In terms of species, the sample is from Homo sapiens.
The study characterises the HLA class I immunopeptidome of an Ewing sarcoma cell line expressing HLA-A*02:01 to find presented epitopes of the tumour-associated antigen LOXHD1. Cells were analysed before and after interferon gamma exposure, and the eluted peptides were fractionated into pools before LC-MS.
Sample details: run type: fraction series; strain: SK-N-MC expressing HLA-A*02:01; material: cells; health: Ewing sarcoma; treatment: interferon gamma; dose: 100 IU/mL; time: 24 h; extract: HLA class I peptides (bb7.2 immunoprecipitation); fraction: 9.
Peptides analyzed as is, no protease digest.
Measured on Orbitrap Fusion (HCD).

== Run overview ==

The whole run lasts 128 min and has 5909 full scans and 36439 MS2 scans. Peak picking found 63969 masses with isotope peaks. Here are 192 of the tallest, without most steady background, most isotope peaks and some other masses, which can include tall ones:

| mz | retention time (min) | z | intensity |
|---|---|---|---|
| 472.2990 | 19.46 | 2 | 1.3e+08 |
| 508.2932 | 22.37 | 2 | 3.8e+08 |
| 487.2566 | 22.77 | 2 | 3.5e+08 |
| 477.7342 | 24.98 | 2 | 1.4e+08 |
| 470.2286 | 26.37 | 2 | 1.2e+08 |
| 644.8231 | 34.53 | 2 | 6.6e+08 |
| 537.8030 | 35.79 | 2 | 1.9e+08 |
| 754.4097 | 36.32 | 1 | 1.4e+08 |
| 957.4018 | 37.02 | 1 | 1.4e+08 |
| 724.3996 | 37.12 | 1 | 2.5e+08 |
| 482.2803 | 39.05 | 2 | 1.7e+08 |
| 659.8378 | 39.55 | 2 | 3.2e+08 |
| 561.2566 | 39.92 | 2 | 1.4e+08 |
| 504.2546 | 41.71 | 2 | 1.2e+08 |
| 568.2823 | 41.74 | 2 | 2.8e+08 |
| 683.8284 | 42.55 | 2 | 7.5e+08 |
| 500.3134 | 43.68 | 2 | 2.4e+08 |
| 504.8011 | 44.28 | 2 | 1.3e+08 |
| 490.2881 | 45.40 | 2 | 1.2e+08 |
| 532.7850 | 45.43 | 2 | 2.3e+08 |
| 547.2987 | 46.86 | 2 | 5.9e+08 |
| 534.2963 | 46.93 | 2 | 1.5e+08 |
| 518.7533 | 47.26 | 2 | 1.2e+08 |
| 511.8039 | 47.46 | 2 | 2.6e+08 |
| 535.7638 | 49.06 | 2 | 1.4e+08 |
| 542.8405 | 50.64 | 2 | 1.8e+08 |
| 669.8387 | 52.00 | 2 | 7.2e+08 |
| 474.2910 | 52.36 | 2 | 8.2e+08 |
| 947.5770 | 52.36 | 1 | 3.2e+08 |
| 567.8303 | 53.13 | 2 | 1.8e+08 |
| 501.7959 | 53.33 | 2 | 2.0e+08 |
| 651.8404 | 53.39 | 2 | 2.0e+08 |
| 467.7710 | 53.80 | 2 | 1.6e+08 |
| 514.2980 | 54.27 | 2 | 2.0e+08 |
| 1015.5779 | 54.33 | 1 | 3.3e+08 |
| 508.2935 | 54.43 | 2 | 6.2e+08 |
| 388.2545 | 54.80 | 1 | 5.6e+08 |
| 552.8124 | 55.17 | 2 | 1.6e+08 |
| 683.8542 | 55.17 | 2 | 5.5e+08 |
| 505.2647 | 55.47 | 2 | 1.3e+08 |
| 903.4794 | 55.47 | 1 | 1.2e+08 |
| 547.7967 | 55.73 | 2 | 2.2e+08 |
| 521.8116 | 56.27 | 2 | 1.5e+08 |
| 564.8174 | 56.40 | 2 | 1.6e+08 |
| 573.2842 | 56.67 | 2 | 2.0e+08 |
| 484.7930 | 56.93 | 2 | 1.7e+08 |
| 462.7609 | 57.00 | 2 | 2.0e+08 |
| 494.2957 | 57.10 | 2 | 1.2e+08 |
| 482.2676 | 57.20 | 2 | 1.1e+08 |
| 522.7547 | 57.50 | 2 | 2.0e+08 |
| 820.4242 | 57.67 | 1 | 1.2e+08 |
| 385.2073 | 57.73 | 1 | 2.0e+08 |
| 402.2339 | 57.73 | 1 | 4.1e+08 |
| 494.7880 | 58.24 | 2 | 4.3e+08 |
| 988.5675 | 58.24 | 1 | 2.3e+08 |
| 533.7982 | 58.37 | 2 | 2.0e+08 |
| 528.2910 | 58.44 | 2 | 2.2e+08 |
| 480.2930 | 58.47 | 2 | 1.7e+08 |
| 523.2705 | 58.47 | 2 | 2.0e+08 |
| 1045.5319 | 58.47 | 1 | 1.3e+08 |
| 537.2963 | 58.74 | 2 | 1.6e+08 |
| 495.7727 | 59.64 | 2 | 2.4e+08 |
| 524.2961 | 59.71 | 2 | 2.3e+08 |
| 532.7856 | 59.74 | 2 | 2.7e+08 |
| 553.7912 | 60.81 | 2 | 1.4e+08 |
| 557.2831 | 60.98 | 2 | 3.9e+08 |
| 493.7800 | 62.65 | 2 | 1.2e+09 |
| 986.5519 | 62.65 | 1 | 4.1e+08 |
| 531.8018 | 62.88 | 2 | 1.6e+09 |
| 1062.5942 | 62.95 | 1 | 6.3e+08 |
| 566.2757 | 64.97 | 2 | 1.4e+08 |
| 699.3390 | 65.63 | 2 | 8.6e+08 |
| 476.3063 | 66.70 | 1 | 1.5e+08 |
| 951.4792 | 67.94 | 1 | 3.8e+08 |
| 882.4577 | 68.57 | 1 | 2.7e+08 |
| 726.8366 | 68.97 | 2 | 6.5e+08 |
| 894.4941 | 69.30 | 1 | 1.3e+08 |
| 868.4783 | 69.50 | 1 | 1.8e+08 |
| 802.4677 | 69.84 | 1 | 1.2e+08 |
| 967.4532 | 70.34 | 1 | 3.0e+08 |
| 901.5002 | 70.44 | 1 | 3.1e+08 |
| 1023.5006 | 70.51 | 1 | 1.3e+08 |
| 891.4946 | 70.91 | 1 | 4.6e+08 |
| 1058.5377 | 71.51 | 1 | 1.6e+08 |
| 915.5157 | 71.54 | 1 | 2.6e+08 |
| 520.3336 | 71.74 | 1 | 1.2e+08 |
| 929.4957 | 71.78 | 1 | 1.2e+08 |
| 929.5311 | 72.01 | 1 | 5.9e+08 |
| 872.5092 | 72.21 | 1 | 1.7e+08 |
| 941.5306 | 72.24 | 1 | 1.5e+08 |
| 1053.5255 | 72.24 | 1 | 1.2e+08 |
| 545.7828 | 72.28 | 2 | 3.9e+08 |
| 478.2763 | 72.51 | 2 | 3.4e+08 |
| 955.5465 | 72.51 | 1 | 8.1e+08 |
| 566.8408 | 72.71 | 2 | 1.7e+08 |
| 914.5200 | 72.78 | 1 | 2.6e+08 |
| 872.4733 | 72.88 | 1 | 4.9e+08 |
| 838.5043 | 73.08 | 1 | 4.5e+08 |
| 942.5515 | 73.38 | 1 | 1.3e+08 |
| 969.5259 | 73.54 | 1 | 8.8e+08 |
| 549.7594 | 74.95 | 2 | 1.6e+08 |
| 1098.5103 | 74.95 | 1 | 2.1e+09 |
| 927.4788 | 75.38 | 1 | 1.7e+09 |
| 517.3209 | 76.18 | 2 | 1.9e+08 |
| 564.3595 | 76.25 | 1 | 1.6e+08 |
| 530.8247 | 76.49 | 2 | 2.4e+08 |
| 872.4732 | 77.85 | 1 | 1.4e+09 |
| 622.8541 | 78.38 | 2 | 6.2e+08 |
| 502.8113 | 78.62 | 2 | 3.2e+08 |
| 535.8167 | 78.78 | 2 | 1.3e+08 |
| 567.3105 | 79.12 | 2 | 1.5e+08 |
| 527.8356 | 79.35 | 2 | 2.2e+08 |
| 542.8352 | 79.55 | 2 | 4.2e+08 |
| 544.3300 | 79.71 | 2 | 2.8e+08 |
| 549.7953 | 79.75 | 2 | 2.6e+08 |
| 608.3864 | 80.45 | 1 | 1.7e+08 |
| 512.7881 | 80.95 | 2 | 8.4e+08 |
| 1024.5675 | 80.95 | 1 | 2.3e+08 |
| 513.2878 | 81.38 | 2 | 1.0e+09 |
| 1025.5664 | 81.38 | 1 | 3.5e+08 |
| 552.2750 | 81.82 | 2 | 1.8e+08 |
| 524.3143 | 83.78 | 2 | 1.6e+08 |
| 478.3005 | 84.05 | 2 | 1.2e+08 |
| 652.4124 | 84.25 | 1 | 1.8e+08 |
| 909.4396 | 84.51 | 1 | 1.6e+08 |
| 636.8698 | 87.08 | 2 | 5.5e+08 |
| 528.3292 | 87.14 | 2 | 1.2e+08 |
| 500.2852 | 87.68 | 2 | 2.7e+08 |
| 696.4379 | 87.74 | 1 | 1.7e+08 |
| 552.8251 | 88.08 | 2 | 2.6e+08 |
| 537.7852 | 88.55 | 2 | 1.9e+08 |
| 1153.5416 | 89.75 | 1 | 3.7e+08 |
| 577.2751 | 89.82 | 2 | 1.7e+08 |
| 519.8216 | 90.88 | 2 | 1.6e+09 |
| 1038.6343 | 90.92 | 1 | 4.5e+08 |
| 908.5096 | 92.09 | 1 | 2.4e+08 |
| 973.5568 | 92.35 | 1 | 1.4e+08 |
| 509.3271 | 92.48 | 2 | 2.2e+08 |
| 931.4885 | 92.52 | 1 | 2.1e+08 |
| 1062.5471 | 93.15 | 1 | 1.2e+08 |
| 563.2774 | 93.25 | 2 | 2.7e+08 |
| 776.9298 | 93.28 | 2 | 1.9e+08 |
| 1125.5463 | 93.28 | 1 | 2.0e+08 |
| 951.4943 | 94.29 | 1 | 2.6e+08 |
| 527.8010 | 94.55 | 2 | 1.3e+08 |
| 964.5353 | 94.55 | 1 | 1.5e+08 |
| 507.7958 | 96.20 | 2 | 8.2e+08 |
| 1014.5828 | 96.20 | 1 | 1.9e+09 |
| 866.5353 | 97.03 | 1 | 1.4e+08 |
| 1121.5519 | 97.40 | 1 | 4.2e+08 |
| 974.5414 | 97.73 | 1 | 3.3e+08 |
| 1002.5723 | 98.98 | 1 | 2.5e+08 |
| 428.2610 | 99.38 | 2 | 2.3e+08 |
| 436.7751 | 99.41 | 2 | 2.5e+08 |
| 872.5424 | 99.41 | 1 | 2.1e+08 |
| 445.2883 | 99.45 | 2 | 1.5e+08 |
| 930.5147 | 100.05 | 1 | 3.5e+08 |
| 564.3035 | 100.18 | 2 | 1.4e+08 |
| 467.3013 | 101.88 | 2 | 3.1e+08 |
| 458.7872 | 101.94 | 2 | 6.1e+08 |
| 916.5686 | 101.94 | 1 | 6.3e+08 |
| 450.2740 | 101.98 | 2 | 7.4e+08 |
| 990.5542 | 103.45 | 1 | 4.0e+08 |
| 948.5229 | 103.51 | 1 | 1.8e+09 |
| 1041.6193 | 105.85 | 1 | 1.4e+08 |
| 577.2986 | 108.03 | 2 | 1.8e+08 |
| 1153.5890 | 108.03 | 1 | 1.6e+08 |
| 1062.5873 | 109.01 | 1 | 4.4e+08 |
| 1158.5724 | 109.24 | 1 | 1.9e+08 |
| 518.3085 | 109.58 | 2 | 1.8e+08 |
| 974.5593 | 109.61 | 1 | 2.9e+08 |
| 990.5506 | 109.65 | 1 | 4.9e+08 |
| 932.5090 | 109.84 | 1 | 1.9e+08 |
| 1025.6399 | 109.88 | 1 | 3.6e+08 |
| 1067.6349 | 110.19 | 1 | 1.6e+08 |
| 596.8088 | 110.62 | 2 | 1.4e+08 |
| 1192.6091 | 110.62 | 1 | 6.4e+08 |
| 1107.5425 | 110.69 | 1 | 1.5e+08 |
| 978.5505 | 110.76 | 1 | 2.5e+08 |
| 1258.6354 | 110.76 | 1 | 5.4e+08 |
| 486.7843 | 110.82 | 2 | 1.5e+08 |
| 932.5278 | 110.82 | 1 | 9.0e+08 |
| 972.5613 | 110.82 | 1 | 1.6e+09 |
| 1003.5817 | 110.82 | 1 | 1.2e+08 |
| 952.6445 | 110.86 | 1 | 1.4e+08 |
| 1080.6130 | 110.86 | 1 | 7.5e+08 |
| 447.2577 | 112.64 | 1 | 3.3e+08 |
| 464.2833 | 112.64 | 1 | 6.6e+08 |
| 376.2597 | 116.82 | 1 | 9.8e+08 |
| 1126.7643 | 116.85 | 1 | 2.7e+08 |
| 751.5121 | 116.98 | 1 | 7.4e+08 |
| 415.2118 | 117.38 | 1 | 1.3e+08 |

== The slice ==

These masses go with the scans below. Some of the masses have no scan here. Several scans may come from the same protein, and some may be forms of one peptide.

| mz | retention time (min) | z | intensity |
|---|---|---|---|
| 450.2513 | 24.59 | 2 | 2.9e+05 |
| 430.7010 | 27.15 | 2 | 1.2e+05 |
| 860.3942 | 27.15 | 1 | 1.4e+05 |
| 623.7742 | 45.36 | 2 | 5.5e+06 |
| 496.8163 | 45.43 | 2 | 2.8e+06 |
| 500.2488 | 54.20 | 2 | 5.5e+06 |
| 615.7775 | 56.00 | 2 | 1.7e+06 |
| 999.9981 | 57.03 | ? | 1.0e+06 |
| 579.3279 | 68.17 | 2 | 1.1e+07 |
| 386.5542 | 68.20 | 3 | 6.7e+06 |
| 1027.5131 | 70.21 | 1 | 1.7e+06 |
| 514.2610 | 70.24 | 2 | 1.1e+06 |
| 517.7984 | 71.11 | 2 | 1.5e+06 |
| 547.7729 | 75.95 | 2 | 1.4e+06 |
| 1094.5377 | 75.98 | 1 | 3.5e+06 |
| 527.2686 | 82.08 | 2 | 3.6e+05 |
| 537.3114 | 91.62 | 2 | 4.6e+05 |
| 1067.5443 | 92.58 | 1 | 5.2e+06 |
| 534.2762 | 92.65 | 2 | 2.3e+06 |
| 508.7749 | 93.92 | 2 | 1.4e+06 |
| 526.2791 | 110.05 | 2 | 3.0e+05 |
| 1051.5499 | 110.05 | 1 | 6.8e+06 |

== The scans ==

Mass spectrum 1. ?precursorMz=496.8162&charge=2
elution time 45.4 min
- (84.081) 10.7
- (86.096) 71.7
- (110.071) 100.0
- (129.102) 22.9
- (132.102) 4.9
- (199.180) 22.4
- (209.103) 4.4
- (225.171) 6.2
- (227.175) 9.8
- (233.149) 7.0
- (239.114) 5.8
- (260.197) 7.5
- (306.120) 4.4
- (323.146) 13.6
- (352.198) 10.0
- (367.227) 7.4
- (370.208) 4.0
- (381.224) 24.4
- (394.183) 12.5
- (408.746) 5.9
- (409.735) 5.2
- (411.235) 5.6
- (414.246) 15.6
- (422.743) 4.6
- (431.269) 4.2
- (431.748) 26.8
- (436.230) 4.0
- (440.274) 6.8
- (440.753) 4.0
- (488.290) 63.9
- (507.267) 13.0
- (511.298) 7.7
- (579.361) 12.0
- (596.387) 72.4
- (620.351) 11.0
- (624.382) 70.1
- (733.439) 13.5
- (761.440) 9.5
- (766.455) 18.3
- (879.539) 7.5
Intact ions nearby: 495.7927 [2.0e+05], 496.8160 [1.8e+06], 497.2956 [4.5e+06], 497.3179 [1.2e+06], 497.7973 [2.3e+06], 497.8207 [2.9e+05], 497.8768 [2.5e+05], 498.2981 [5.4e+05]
First choice: ILANHAIKL
Match confidence: 0.99
Lower-ranked matches: none close
Fragment ions:
- imm. K-NH3, 84.081
- imm. L/I, 86.096
- imm. H, 110.071
- y1, 132.102
- a2, 199.180
- b2, 227.175
- y2, 260.197
- ANH internal, 323.146
- ANHA internal, 394.183
- b8^2, 431.269
- LANH internal, 436.230
- y8^2, 440.274
- b6, 620.351
- b7, 733.439
- y7, 766.455
- y8, 879.539
Another precursor seems to contribute: RLSGPLHTL [z=2] - y2 233.149, y3 370.208, b4 414.246, b5 511.298, b6 624.382, b7 761.440

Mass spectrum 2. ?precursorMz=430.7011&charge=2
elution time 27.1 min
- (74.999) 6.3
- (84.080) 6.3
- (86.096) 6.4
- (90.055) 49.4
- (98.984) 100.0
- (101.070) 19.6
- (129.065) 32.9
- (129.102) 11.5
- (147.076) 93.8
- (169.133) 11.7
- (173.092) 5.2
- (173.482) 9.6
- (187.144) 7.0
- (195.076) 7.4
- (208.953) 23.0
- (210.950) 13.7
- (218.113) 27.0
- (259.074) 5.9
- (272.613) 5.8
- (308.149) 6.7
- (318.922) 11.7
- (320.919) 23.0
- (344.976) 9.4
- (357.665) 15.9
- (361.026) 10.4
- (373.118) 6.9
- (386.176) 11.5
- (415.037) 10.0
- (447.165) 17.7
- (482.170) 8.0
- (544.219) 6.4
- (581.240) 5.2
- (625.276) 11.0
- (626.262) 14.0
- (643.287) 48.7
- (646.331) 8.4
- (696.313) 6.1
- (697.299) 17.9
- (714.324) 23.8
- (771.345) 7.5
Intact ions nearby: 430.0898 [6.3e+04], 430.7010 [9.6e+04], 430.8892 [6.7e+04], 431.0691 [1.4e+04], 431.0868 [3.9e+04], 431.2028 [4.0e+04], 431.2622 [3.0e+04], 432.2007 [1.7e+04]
First choice: QM(ox)NGPVAGA
Match confidence: 0.99
Lower-ranked matches: none close
Fragment ions:
- y1, 90.055
- a1, 101.070
- y2-H2O, 129.065
- y2, 147.076
- y3, 218.113
- b2-NH3, 259.074
- b3-NH3, 373.118
- b4, 447.165
- b5, 544.219
- b6-H2O, 625.276
- b6-NH3, 626.262
- b6, 643.287
- b7-H2O, 696.313
- b7-NH3, 697.299
- b7, 714.324
- b8, 771.345

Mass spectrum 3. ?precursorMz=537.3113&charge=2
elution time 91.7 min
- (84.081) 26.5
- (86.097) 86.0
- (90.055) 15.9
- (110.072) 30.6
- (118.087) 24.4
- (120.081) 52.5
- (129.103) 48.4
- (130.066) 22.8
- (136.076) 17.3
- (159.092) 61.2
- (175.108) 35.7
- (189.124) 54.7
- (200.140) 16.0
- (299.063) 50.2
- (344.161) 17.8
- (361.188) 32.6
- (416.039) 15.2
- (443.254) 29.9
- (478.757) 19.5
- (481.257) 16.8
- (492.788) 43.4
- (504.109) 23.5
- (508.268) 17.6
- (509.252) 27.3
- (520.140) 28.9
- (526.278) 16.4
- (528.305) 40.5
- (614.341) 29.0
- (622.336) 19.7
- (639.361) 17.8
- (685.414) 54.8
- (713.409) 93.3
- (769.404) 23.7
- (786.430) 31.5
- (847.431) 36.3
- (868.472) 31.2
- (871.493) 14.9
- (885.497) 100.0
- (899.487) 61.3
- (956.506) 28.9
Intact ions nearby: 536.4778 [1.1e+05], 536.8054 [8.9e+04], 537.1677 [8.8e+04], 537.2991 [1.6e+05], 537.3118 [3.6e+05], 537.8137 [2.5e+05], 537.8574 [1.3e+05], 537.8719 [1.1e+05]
First choice: QLFHIFVVA
Match confidence: 0.99
Lower-ranked matches: none close
Fragment ions:
- imm. L/I, 86.097
- y1, 90.055
- imm. H, 110.072
- imm. F, 120.081
- y2, 189.124
- b7^2, 443.254
- b8^2, 492.788
- b4-H2O, 508.268
- b4-NH3, 509.252
- b4, 526.278
- prec-H2O^2, 528.305
- b5-NH3, 622.336
- b5, 639.361
- b6-NH3, 769.404
- b6, 786.430
- b7-NH3, 868.472
- b7, 885.497
Another precursor seems to contribute: RTWLGVWGV [z=2] - y1 118.087, y2 175.108, y3 361.188, b5 614.341, b6 713.409, b7 899.487, b8 956.506

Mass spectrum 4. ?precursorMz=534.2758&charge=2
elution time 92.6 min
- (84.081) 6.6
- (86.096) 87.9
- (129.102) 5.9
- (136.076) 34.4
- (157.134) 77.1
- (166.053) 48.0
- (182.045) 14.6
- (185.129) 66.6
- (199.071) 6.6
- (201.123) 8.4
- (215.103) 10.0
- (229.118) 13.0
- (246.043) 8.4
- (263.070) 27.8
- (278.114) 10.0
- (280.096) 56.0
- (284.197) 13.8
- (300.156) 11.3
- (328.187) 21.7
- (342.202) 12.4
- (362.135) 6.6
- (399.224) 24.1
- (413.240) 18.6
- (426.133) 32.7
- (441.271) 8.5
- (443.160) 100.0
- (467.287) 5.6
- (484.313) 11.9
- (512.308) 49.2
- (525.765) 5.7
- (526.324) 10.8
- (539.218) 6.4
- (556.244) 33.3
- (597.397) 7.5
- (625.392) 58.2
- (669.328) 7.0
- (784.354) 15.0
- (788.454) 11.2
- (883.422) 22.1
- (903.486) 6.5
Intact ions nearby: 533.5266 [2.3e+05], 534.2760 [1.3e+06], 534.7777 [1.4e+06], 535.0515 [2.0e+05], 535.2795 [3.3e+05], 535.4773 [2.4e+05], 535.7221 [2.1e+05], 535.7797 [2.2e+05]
First choice: ALVDLIYNM(ox)
Match confidence: 0.99
Lower-ranked matches: none close
Fragment ions:
- imm. L/I, 86.096
- imm. Y, 136.076
- a2, 157.134
- y1, 166.053
- b2, 185.129
- DL-CO internal, 201.123
- VD internal, 215.103
- DL internal, 229.118
- y2-NH3, 263.070
- YN internal, 278.114
- y2, 280.096
- b3, 284.197
- LVD internal, 328.187
- DLI internal, 342.202
- b4, 399.224
- y3-NH3, 426.133
- LVDL internal, 441.271
- y3, 443.160
- a5, 484.313
- b5, 512.308
- prec-NH3^2, 525.765
- y4-NH3, 539.218
- y4, 556.244
- a6, 597.397
- b6, 625.392
- y5, 669.328
- y6, 784.354
- b7, 788.454
- y7, 883.422

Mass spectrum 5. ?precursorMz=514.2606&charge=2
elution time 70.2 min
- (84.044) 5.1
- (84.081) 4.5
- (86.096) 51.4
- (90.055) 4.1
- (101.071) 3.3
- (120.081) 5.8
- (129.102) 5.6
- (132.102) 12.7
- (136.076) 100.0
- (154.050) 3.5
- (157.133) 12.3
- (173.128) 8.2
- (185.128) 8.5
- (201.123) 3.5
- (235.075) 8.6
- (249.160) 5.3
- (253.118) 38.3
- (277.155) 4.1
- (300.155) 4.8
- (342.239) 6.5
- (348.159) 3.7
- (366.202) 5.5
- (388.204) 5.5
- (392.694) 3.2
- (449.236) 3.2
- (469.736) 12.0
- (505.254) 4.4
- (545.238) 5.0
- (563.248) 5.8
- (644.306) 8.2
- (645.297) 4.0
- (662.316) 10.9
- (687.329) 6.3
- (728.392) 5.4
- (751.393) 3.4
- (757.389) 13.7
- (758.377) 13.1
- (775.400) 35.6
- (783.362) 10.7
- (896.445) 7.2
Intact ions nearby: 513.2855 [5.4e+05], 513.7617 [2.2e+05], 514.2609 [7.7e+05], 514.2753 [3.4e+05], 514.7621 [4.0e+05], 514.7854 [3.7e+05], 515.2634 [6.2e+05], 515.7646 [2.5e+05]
First choice: SM(ox)LNTVLYA
Match confidence: 0.99
Lower-ranked matches: none close
Fragment ions:
- imm. L/I, 86.096
- y1, 90.055
- imm. Y, 136.076
- TV-CO internal, 173.128
- TV internal, 201.123
- b2, 235.075
- LY-CO internal, 249.160
- y2, 253.118
- LY internal, 277.155
- b3, 348.159
- y3, 366.202
- prec-H2O^2, 505.254
- b5-H2O, 545.238
- b5, 563.248
- b6-H2O, 644.306
- b6-NH3, 645.297
- b6, 662.316
- b7-H2O, 757.389
- b7-NH3, 758.377
- b7, 775.400

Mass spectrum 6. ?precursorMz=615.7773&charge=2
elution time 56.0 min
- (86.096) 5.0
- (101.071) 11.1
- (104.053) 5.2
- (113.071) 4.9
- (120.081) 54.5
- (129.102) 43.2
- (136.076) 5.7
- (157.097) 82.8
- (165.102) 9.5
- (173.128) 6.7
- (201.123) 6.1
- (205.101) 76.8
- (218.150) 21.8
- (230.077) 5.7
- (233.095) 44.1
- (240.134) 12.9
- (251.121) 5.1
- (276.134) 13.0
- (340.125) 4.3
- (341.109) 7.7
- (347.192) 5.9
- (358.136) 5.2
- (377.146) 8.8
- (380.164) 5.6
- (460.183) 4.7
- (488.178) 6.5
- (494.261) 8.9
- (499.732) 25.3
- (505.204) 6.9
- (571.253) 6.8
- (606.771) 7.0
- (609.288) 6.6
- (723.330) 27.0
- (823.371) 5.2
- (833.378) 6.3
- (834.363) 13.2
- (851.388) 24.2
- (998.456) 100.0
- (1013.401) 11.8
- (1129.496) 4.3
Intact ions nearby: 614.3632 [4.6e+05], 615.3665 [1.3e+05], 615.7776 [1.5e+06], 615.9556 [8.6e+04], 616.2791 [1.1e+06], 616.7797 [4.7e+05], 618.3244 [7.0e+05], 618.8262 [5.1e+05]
First choice: TMFQNDFEKA
Match confidence: 0.99
Lower-ranked matches: none close
Fragment ions:
- imm. Q, 101.071
- imm. M, 104.053
- imm. F, 120.081
- y2-NH3, 201.123
- a2, 205.101
- y2, 218.150
- ND internal, 230.077
- b2, 233.095
- FQ internal, 276.134
- y3, 347.192
- QND internal, 358.136
- NDF internal, 377.146
- b3, 380.164
- y4, 494.261
- y8^2, 499.732
- FQND internal, 505.204
- b9^2, 571.253
- prec-H2O^2, 606.771
- y5, 609.288
- y6, 723.330
- y7-H2O, 833.378
- y7-NH3, 834.363
- y7, 851.388
- y8, 998.456
- b8, 1013.401
- y9, 1129.496

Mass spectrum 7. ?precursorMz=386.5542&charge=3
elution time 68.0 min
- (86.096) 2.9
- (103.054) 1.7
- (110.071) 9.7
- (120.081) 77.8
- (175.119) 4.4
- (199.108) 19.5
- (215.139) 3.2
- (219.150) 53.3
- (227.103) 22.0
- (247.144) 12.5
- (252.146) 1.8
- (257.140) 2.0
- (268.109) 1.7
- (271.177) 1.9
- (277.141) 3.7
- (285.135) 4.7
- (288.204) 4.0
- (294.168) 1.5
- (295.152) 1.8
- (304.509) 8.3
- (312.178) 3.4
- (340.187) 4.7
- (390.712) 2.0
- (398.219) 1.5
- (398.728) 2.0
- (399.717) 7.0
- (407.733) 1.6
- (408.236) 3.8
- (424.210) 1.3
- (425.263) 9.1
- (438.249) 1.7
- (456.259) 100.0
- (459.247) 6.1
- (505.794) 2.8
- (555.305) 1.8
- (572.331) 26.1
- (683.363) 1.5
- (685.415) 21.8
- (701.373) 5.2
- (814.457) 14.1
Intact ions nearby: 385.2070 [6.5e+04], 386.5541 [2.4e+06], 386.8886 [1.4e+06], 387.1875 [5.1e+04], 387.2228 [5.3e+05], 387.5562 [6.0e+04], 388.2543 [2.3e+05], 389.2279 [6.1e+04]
First choice: FVPEIFHRI
Match confidence: 0.99
Lower-ranked matches: none close
Fragment ions:
- imm. L/I, 86.096
- imm. H, 110.071
- imm. F, 120.081
- PE-CO internal, 199.108
- a2, 219.150
- PE internal, 227.103
- b2, 247.144
- FH-CO internal, 257.140
- y2-NH3, 271.177
- FH internal, 285.135
- y2, 288.204
- HR internal, 294.168
- y7^3, 304.509
- PEI internal, 340.187
- IFH internal, 398.219
- y6-H2O^2, 398.728
- y6^2, 407.733
- y3-NH3, 408.236
- y3, 425.263
- y7^2, 456.259
- y8^2, 505.794
- y4-NH3, 555.305
- y4, 572.331
- y5, 685.415
- y6, 814.457

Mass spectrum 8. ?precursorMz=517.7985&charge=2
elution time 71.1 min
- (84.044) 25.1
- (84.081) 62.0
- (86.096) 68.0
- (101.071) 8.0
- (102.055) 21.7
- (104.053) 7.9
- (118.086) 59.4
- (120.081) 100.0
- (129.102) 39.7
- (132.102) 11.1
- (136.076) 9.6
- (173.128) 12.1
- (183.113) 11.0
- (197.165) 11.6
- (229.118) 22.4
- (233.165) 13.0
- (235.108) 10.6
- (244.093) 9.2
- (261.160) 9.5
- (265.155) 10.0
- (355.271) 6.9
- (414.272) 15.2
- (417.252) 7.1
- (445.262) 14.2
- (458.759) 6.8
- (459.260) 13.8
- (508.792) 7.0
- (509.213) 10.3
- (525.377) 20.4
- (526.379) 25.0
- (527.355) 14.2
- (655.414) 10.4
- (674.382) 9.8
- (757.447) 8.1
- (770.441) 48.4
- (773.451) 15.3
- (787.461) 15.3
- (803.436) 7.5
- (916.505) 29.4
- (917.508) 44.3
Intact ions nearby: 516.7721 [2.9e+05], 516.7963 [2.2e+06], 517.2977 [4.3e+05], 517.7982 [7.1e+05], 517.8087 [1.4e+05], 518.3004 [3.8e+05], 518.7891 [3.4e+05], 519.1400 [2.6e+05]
First choice: KVSVIQDFV
Match confidence: 0.99
Lower-ranked matches: none close
Fragment ions:
- imm. Q-NH3, 84.044
- imm. K-NH3, 84.081
- imm. L/I, 86.096
- imm. Q, 101.071
- y1, 118.086
- imm. F, 120.081
- QD internal, 244.093
- y2, 265.155
- b4, 414.272
- b8^2, 459.260
- prec-H2O^2, 508.792
- b5, 527.355
- b6, 655.414
- b7, 770.441
- b8, 917.508

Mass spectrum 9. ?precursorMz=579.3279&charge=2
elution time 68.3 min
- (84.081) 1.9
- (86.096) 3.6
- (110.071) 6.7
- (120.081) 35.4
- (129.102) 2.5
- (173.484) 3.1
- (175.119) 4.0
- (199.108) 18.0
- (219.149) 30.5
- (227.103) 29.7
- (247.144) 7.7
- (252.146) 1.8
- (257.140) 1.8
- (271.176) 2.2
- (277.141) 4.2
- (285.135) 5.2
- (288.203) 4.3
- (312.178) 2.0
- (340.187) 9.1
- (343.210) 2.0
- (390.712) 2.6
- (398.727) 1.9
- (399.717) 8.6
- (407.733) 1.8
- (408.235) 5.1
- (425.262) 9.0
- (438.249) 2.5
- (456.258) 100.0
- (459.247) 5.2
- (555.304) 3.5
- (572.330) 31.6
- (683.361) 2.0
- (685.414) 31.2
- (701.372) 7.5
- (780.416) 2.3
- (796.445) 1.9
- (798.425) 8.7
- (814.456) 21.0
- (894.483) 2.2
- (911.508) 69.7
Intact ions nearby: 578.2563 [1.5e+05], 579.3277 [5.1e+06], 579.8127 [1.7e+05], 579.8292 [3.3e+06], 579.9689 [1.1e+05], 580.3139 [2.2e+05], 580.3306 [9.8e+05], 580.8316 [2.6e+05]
Same neutral mass as scan 7, in a different charge state and at about the same time. Shared peaks include scan 7's b2, y2, y3, y4, y5, y6, y6^2 and y7^2.
First choice: FVPEIFHRI
Match confidence: 0.99
Lower-ranked matches: none close
Fragment ions:
- imm. L/I, 86.096
- imm. H, 110.071
- imm. F, 120.081
- PE-CO internal, 199.108
- a2, 219.149
- PE internal, 227.103
- b2, 247.144
- FH-CO internal, 257.140
- y2-NH3, 271.176
- FH internal, 285.135
- y2, 288.203
- PEI internal, 340.187
- y5^2, 343.210
- y6-H2O^2, 398.727
- y6^2, 407.733
- y3-NH3, 408.235
- y3, 425.262
- y7^2, 456.258
- y4-NH3, 555.304
- y4, 572.330
- y5, 685.414
- PEIFHR internal, 780.416
- y6-H2O, 796.445
- y6, 814.456
- y7-NH3, 894.483
- y7, 911.508

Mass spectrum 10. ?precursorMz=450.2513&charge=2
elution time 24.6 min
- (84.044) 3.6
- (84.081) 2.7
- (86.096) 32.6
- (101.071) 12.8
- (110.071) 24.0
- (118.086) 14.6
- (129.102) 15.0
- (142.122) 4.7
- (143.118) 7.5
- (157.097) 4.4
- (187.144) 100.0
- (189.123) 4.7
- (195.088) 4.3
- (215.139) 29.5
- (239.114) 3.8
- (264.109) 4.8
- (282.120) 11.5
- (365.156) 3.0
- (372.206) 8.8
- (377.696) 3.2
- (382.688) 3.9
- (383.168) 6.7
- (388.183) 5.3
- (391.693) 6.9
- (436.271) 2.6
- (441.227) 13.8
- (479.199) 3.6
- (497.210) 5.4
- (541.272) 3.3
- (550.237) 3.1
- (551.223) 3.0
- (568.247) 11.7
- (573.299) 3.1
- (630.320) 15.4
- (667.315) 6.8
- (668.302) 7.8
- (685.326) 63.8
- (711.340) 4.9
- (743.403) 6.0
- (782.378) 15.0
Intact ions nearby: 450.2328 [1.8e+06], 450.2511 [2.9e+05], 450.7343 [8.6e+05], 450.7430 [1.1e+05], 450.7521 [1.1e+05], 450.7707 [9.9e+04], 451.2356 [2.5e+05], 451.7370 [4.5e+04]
First choice: GVIGGKPNSA
Match confidence: 0.90
Lower-ranked matches: none close
Fragment ions:
- imm. K-NH3, 84.081
- imm. L/I, 86.096
- a2, 129.102
- b2, 157.097
- y8^2, 372.206
- y4, 388.183
- y6, 573.299
- y7, 630.320
- y8, 743.403
Another precursor seems to contribute: TLSGHTNAV [z=2] - y1 118.086, y2 189.123, b2 215.139, y5 541.272, y7 685.326, b7 711.340, b8 782.378

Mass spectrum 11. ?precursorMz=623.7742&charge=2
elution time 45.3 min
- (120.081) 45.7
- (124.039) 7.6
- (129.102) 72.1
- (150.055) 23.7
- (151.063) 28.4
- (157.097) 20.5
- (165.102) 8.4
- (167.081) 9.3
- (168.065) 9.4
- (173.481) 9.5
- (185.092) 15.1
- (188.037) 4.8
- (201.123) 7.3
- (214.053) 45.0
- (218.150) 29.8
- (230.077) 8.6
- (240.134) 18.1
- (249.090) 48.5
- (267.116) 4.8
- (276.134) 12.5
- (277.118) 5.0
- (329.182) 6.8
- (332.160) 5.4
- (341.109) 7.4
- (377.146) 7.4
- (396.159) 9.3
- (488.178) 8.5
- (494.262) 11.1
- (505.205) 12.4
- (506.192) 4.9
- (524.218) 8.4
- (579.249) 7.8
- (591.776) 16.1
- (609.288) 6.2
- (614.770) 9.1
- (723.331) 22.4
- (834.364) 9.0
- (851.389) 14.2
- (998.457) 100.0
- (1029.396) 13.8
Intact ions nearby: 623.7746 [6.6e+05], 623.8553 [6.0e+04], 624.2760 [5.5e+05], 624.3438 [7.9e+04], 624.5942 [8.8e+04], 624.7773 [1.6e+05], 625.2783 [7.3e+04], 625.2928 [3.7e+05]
Against scan 6, the neutral mass is about 15.99 Da heavier. Shared peaks include scan 6's y2, y4, y5, y6, y7 and y8. Moved by the same mass, divided by the ion's charge: that scan's b2 to 249.090, b3 to 396.159, b8 to 1029.396, b9^2 to 579.249.
First choice: TM(ox)FQNDFEKA
Match confidence: 0.99
Lower-ranked matches: none close
Fragment ions:
- imm. F, 120.081
- b2-CH4SO, 185.092
- y2-NH3, 201.123
- y2, 218.150
- ND internal, 230.077
- b2, 249.090
- FQ internal, 276.134
- FE internal, 277.118
- y3-H2O, 329.182
- b3-CH4SO, 332.160
- NDF internal, 377.146
- b3, 396.159
- y4, 494.262
- FQND internal, 505.205
- NDFE internal, 506.192
- b4, 524.218
- b9^2, 579.249
- prec-CH4SO^2, 591.776
- y5, 609.288
- prec-H2O^2, 614.770
- y6, 723.331
- y7-NH3, 834.364
- y7, 851.389
- y8, 998.457
- b8, 1029.396

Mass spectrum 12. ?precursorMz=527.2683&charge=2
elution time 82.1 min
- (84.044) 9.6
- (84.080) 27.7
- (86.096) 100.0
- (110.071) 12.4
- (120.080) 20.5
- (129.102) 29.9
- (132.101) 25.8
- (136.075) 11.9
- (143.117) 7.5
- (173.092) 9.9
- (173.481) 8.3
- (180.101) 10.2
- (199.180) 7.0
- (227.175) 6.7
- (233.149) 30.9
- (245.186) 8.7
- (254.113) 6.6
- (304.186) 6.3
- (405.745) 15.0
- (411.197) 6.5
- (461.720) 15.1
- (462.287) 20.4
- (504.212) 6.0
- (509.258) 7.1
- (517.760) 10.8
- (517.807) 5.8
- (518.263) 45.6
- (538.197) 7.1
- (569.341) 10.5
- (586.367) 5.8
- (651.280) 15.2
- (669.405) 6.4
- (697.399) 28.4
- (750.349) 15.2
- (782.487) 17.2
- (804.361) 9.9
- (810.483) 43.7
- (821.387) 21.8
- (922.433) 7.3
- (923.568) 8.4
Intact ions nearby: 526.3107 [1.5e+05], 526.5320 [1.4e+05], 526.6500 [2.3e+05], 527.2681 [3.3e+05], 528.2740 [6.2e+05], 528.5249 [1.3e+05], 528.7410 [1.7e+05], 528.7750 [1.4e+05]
First choice: IM(ox)ENFVATL
Match confidence: 0.99
Lower-ranked matches: none close
Fragment ions:
- imm. E-H2O, 84.044
- imm. L/I, 86.096
- imm. F, 120.080
- y1, 132.101
- AT internal, 173.092
- y2, 233.149
- y3, 304.186
- b4, 504.212
- prec-H2O^2, 518.263
- M(ox)ENF internal, 538.197
- b5, 651.280
- b6, 750.349
- b7-NH3, 804.361
- b7, 821.387
- b8, 922.433

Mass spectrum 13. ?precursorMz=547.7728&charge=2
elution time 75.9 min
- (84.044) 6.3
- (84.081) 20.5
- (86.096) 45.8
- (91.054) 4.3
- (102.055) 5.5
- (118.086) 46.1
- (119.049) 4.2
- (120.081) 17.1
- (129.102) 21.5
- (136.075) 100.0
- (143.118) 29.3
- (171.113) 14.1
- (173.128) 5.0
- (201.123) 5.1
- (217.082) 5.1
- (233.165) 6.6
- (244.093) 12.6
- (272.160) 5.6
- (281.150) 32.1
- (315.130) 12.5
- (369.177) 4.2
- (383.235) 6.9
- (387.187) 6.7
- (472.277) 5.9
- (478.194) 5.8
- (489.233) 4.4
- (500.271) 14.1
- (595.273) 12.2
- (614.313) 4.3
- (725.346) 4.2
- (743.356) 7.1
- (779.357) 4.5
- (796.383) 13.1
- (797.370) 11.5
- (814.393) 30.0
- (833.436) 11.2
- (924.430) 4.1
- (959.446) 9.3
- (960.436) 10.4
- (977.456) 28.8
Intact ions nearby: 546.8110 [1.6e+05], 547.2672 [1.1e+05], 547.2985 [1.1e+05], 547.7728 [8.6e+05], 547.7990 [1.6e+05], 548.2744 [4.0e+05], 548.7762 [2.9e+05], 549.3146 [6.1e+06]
First choice: GLTDINEAYV
Match confidence: 0.99
Lower-ranked matches: none close
Fragment ions:
- imm. E-H2O, 84.044
- imm. L/I, 86.096
- imm. E, 102.055
- y1, 118.086
- imm. Y, 136.075
- a2, 143.118
- b2, 171.113
- TD internal, 217.082
- NE internal, 244.093
- b3, 272.160
- y2, 281.150
- NEA internal, 315.130
- b4-H2O, 369.177
- b4, 387.187
- a5, 472.277
- NEAY internal, 478.194
- b5, 500.271
- y5, 595.273
- b6, 614.313
- b7-H2O, 725.346
- b7, 743.356
- b8-H2O, 796.383
- b8-NH3, 797.370
- b8, 814.393
- y8, 924.430
- b9-H2O, 959.446
- b9-NH3, 960.436
- b9, 977.456

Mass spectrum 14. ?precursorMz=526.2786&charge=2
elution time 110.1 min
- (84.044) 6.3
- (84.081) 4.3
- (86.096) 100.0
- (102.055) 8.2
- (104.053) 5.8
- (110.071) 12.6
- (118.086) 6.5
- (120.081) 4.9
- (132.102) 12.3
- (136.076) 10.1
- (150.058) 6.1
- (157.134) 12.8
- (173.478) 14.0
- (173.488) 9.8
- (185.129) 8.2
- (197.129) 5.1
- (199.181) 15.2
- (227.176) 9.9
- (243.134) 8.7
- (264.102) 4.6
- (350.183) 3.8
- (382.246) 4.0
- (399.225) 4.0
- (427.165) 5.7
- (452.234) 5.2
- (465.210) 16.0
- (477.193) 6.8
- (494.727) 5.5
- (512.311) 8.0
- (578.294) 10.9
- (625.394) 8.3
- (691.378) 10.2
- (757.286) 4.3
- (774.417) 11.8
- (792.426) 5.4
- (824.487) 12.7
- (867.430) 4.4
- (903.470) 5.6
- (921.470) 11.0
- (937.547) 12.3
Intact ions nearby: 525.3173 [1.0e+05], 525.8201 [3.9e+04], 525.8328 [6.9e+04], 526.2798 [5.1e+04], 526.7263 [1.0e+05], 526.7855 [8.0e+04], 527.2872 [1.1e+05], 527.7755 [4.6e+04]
Against scan 4, the neutral mass is about 15.99 Da lighter. The peaks in common include scan 4's b2, b4, b5 and b6. Moved by the same mass: that scan's y1 to 150.058, y2 to 264.102, y3 to 427.165, y7 to 867.430.
First choice: ALVDLIYNM
Match confidence: 0.99
Lower-ranked matches: none close
Fragment ions:
- imm. L/I, 86.096
- imm. M, 104.053
- imm. Y, 136.076
- y1, 150.058
- a2, 157.134
- b2, 185.129
- LI-CO internal, 199.181
- LI internal, 227.176
- y2, 264.102
- b4, 399.225
- y3, 427.165
- b5, 512.311
- b6, 625.394
- y7, 867.430

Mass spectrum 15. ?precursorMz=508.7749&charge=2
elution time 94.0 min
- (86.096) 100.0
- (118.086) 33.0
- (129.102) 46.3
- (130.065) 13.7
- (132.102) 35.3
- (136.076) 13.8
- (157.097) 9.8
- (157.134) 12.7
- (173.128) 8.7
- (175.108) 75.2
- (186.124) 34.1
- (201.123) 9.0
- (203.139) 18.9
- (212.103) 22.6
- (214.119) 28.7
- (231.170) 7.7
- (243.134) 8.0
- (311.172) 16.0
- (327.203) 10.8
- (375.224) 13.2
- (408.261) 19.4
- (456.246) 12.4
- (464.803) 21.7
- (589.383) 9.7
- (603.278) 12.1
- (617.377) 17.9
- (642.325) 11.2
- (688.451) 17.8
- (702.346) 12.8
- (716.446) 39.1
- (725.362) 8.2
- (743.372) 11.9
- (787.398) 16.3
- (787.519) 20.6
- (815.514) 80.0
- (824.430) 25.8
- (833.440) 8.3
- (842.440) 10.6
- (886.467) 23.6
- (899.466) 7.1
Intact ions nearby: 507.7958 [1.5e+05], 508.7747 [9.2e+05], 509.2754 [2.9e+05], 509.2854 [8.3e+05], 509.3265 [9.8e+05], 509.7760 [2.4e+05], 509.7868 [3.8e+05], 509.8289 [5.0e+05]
First choice: NVIEWTVGV
Match confidence: 0.99
Lower-ranked matches: none close
Fragment ions:
- imm. L/I, 86.096
- y1, 118.086
- y2-H2O, 157.097
- TV-CO internal, 173.128
- y2, 175.108
- a2, 186.124
- TV internal, 201.123
- b2, 214.119
- IE internal, 243.134
- b3, 327.203
- y4, 375.224
- b4, 456.246
- b5, 642.325
- b6-H2O, 725.362
- b6, 743.372
- b7-H2O, 824.430
- b7, 842.440
- b8, 899.466

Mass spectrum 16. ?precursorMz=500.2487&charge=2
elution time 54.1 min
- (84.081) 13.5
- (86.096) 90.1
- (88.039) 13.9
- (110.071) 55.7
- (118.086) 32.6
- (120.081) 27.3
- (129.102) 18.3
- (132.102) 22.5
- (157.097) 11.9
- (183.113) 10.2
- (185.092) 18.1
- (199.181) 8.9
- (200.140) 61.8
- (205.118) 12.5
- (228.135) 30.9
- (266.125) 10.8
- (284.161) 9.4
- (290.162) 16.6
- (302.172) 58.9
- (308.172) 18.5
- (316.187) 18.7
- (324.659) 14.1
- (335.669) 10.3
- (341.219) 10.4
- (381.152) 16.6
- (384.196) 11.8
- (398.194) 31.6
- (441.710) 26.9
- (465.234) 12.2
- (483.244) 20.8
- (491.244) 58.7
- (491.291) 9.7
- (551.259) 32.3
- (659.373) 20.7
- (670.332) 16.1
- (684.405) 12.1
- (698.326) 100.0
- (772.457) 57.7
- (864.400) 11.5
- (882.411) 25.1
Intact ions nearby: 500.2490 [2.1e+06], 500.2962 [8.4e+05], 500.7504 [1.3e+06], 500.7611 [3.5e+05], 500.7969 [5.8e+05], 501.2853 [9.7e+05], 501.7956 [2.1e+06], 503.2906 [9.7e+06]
First choice: GLHQDFPSV
Match confidence: 0.99
Lower-ranked matches: none close
Fragment ions:
- imm. L/I, 86.096
- imm. D, 88.039
- imm. H, 110.071
- y1, 118.086
- imm. F, 120.081
- PS-CO internal, 157.097
- PS internal, 185.092
- y2, 205.118
- HQ internal, 266.125
- y3-H2O, 284.161
- b3-H2O, 290.162
- y3, 302.172
- b3, 308.172
- HQD internal, 381.152
- b7^2, 398.194
- b8^2, 441.710
- prec-H2O^2, 491.244
- b5, 551.259
- a6, 670.332
- b6, 698.326
- b8-H2O, 864.400
- b8, 882.411

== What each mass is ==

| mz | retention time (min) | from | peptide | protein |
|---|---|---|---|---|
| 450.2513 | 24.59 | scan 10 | GVIGGKPNSA | ATG4B |
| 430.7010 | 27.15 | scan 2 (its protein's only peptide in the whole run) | QM(ox)NGPVAGA | EEF1DP3 (or a close relative) (rests on one peptide) |
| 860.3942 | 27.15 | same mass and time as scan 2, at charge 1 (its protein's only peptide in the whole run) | QM(ox)NGPVAGA | EEF1DP3 (or a close relative) (rests on one peptide) |
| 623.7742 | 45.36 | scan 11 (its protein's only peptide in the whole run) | TM(ox)FQNDFEKA | OFD1 (rests on one peptide) |
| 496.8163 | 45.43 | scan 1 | ILANHAIKL | UBR4 |
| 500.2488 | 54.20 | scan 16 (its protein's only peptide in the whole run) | GLHQDFPSV | LAP3 (rests on one peptide) |
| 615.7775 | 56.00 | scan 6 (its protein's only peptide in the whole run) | TMFQNDFEKA | OFD1 (rests on one peptide) |
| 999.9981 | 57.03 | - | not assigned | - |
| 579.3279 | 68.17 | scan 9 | FVPEIFHRI | TOP3A |
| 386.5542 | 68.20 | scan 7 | FVPEIFHRI | TOP3A |
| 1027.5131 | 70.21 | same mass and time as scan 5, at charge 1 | SM(ox)LNTVLYA | PRMT1 |
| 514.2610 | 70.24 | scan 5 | SM(ox)LNTVLYA | PRMT1 |
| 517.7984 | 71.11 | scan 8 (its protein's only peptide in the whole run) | KVSVIQDFV | CGGBP1 (rests on one peptide) |
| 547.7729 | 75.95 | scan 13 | GLTDINEAYV | ATG4B |
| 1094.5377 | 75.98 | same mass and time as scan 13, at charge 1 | GLTDINEAYV | ATG4B |
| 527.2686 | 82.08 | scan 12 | IM(ox)ENFVATL | PRMT1 |
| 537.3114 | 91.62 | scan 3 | QLFHIFVVA | ADIPOR2 |
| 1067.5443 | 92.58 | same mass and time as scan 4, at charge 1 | ALVDLIYNM(ox) | UBR4 |
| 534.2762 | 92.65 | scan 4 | ALVDLIYNM(ox) | UBR4 |
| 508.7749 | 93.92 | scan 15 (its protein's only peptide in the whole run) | NVIEWTVGV | BTN2A1 (rests on one peptide) |
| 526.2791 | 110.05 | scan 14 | ALVDLIYNM | UBR4 |
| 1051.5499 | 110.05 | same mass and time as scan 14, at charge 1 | ALVDLIYNM | UBR4 |

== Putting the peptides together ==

- Scans 1, 4 and 14: 2 peptides of E3 ubiquitin-protein ligase UBR4 (UBR4, Q5T4S7). These scans cover residues 475-483 and 5098-5106 of its 5183 residues.
- Scans 5 and 12: 2 peptides of Protein arginine N-methyltransferase 1 (PRMT1, Q99873). These scans cover residues 10-18 and 172-180 of its 371 residues.
- Scans 10 and 13: 2 peptides of Cysteine protease ATG4B (ATG4B, Q9Y4P1). These scans cover residues 231-240 and 254-263 of its 393 residues.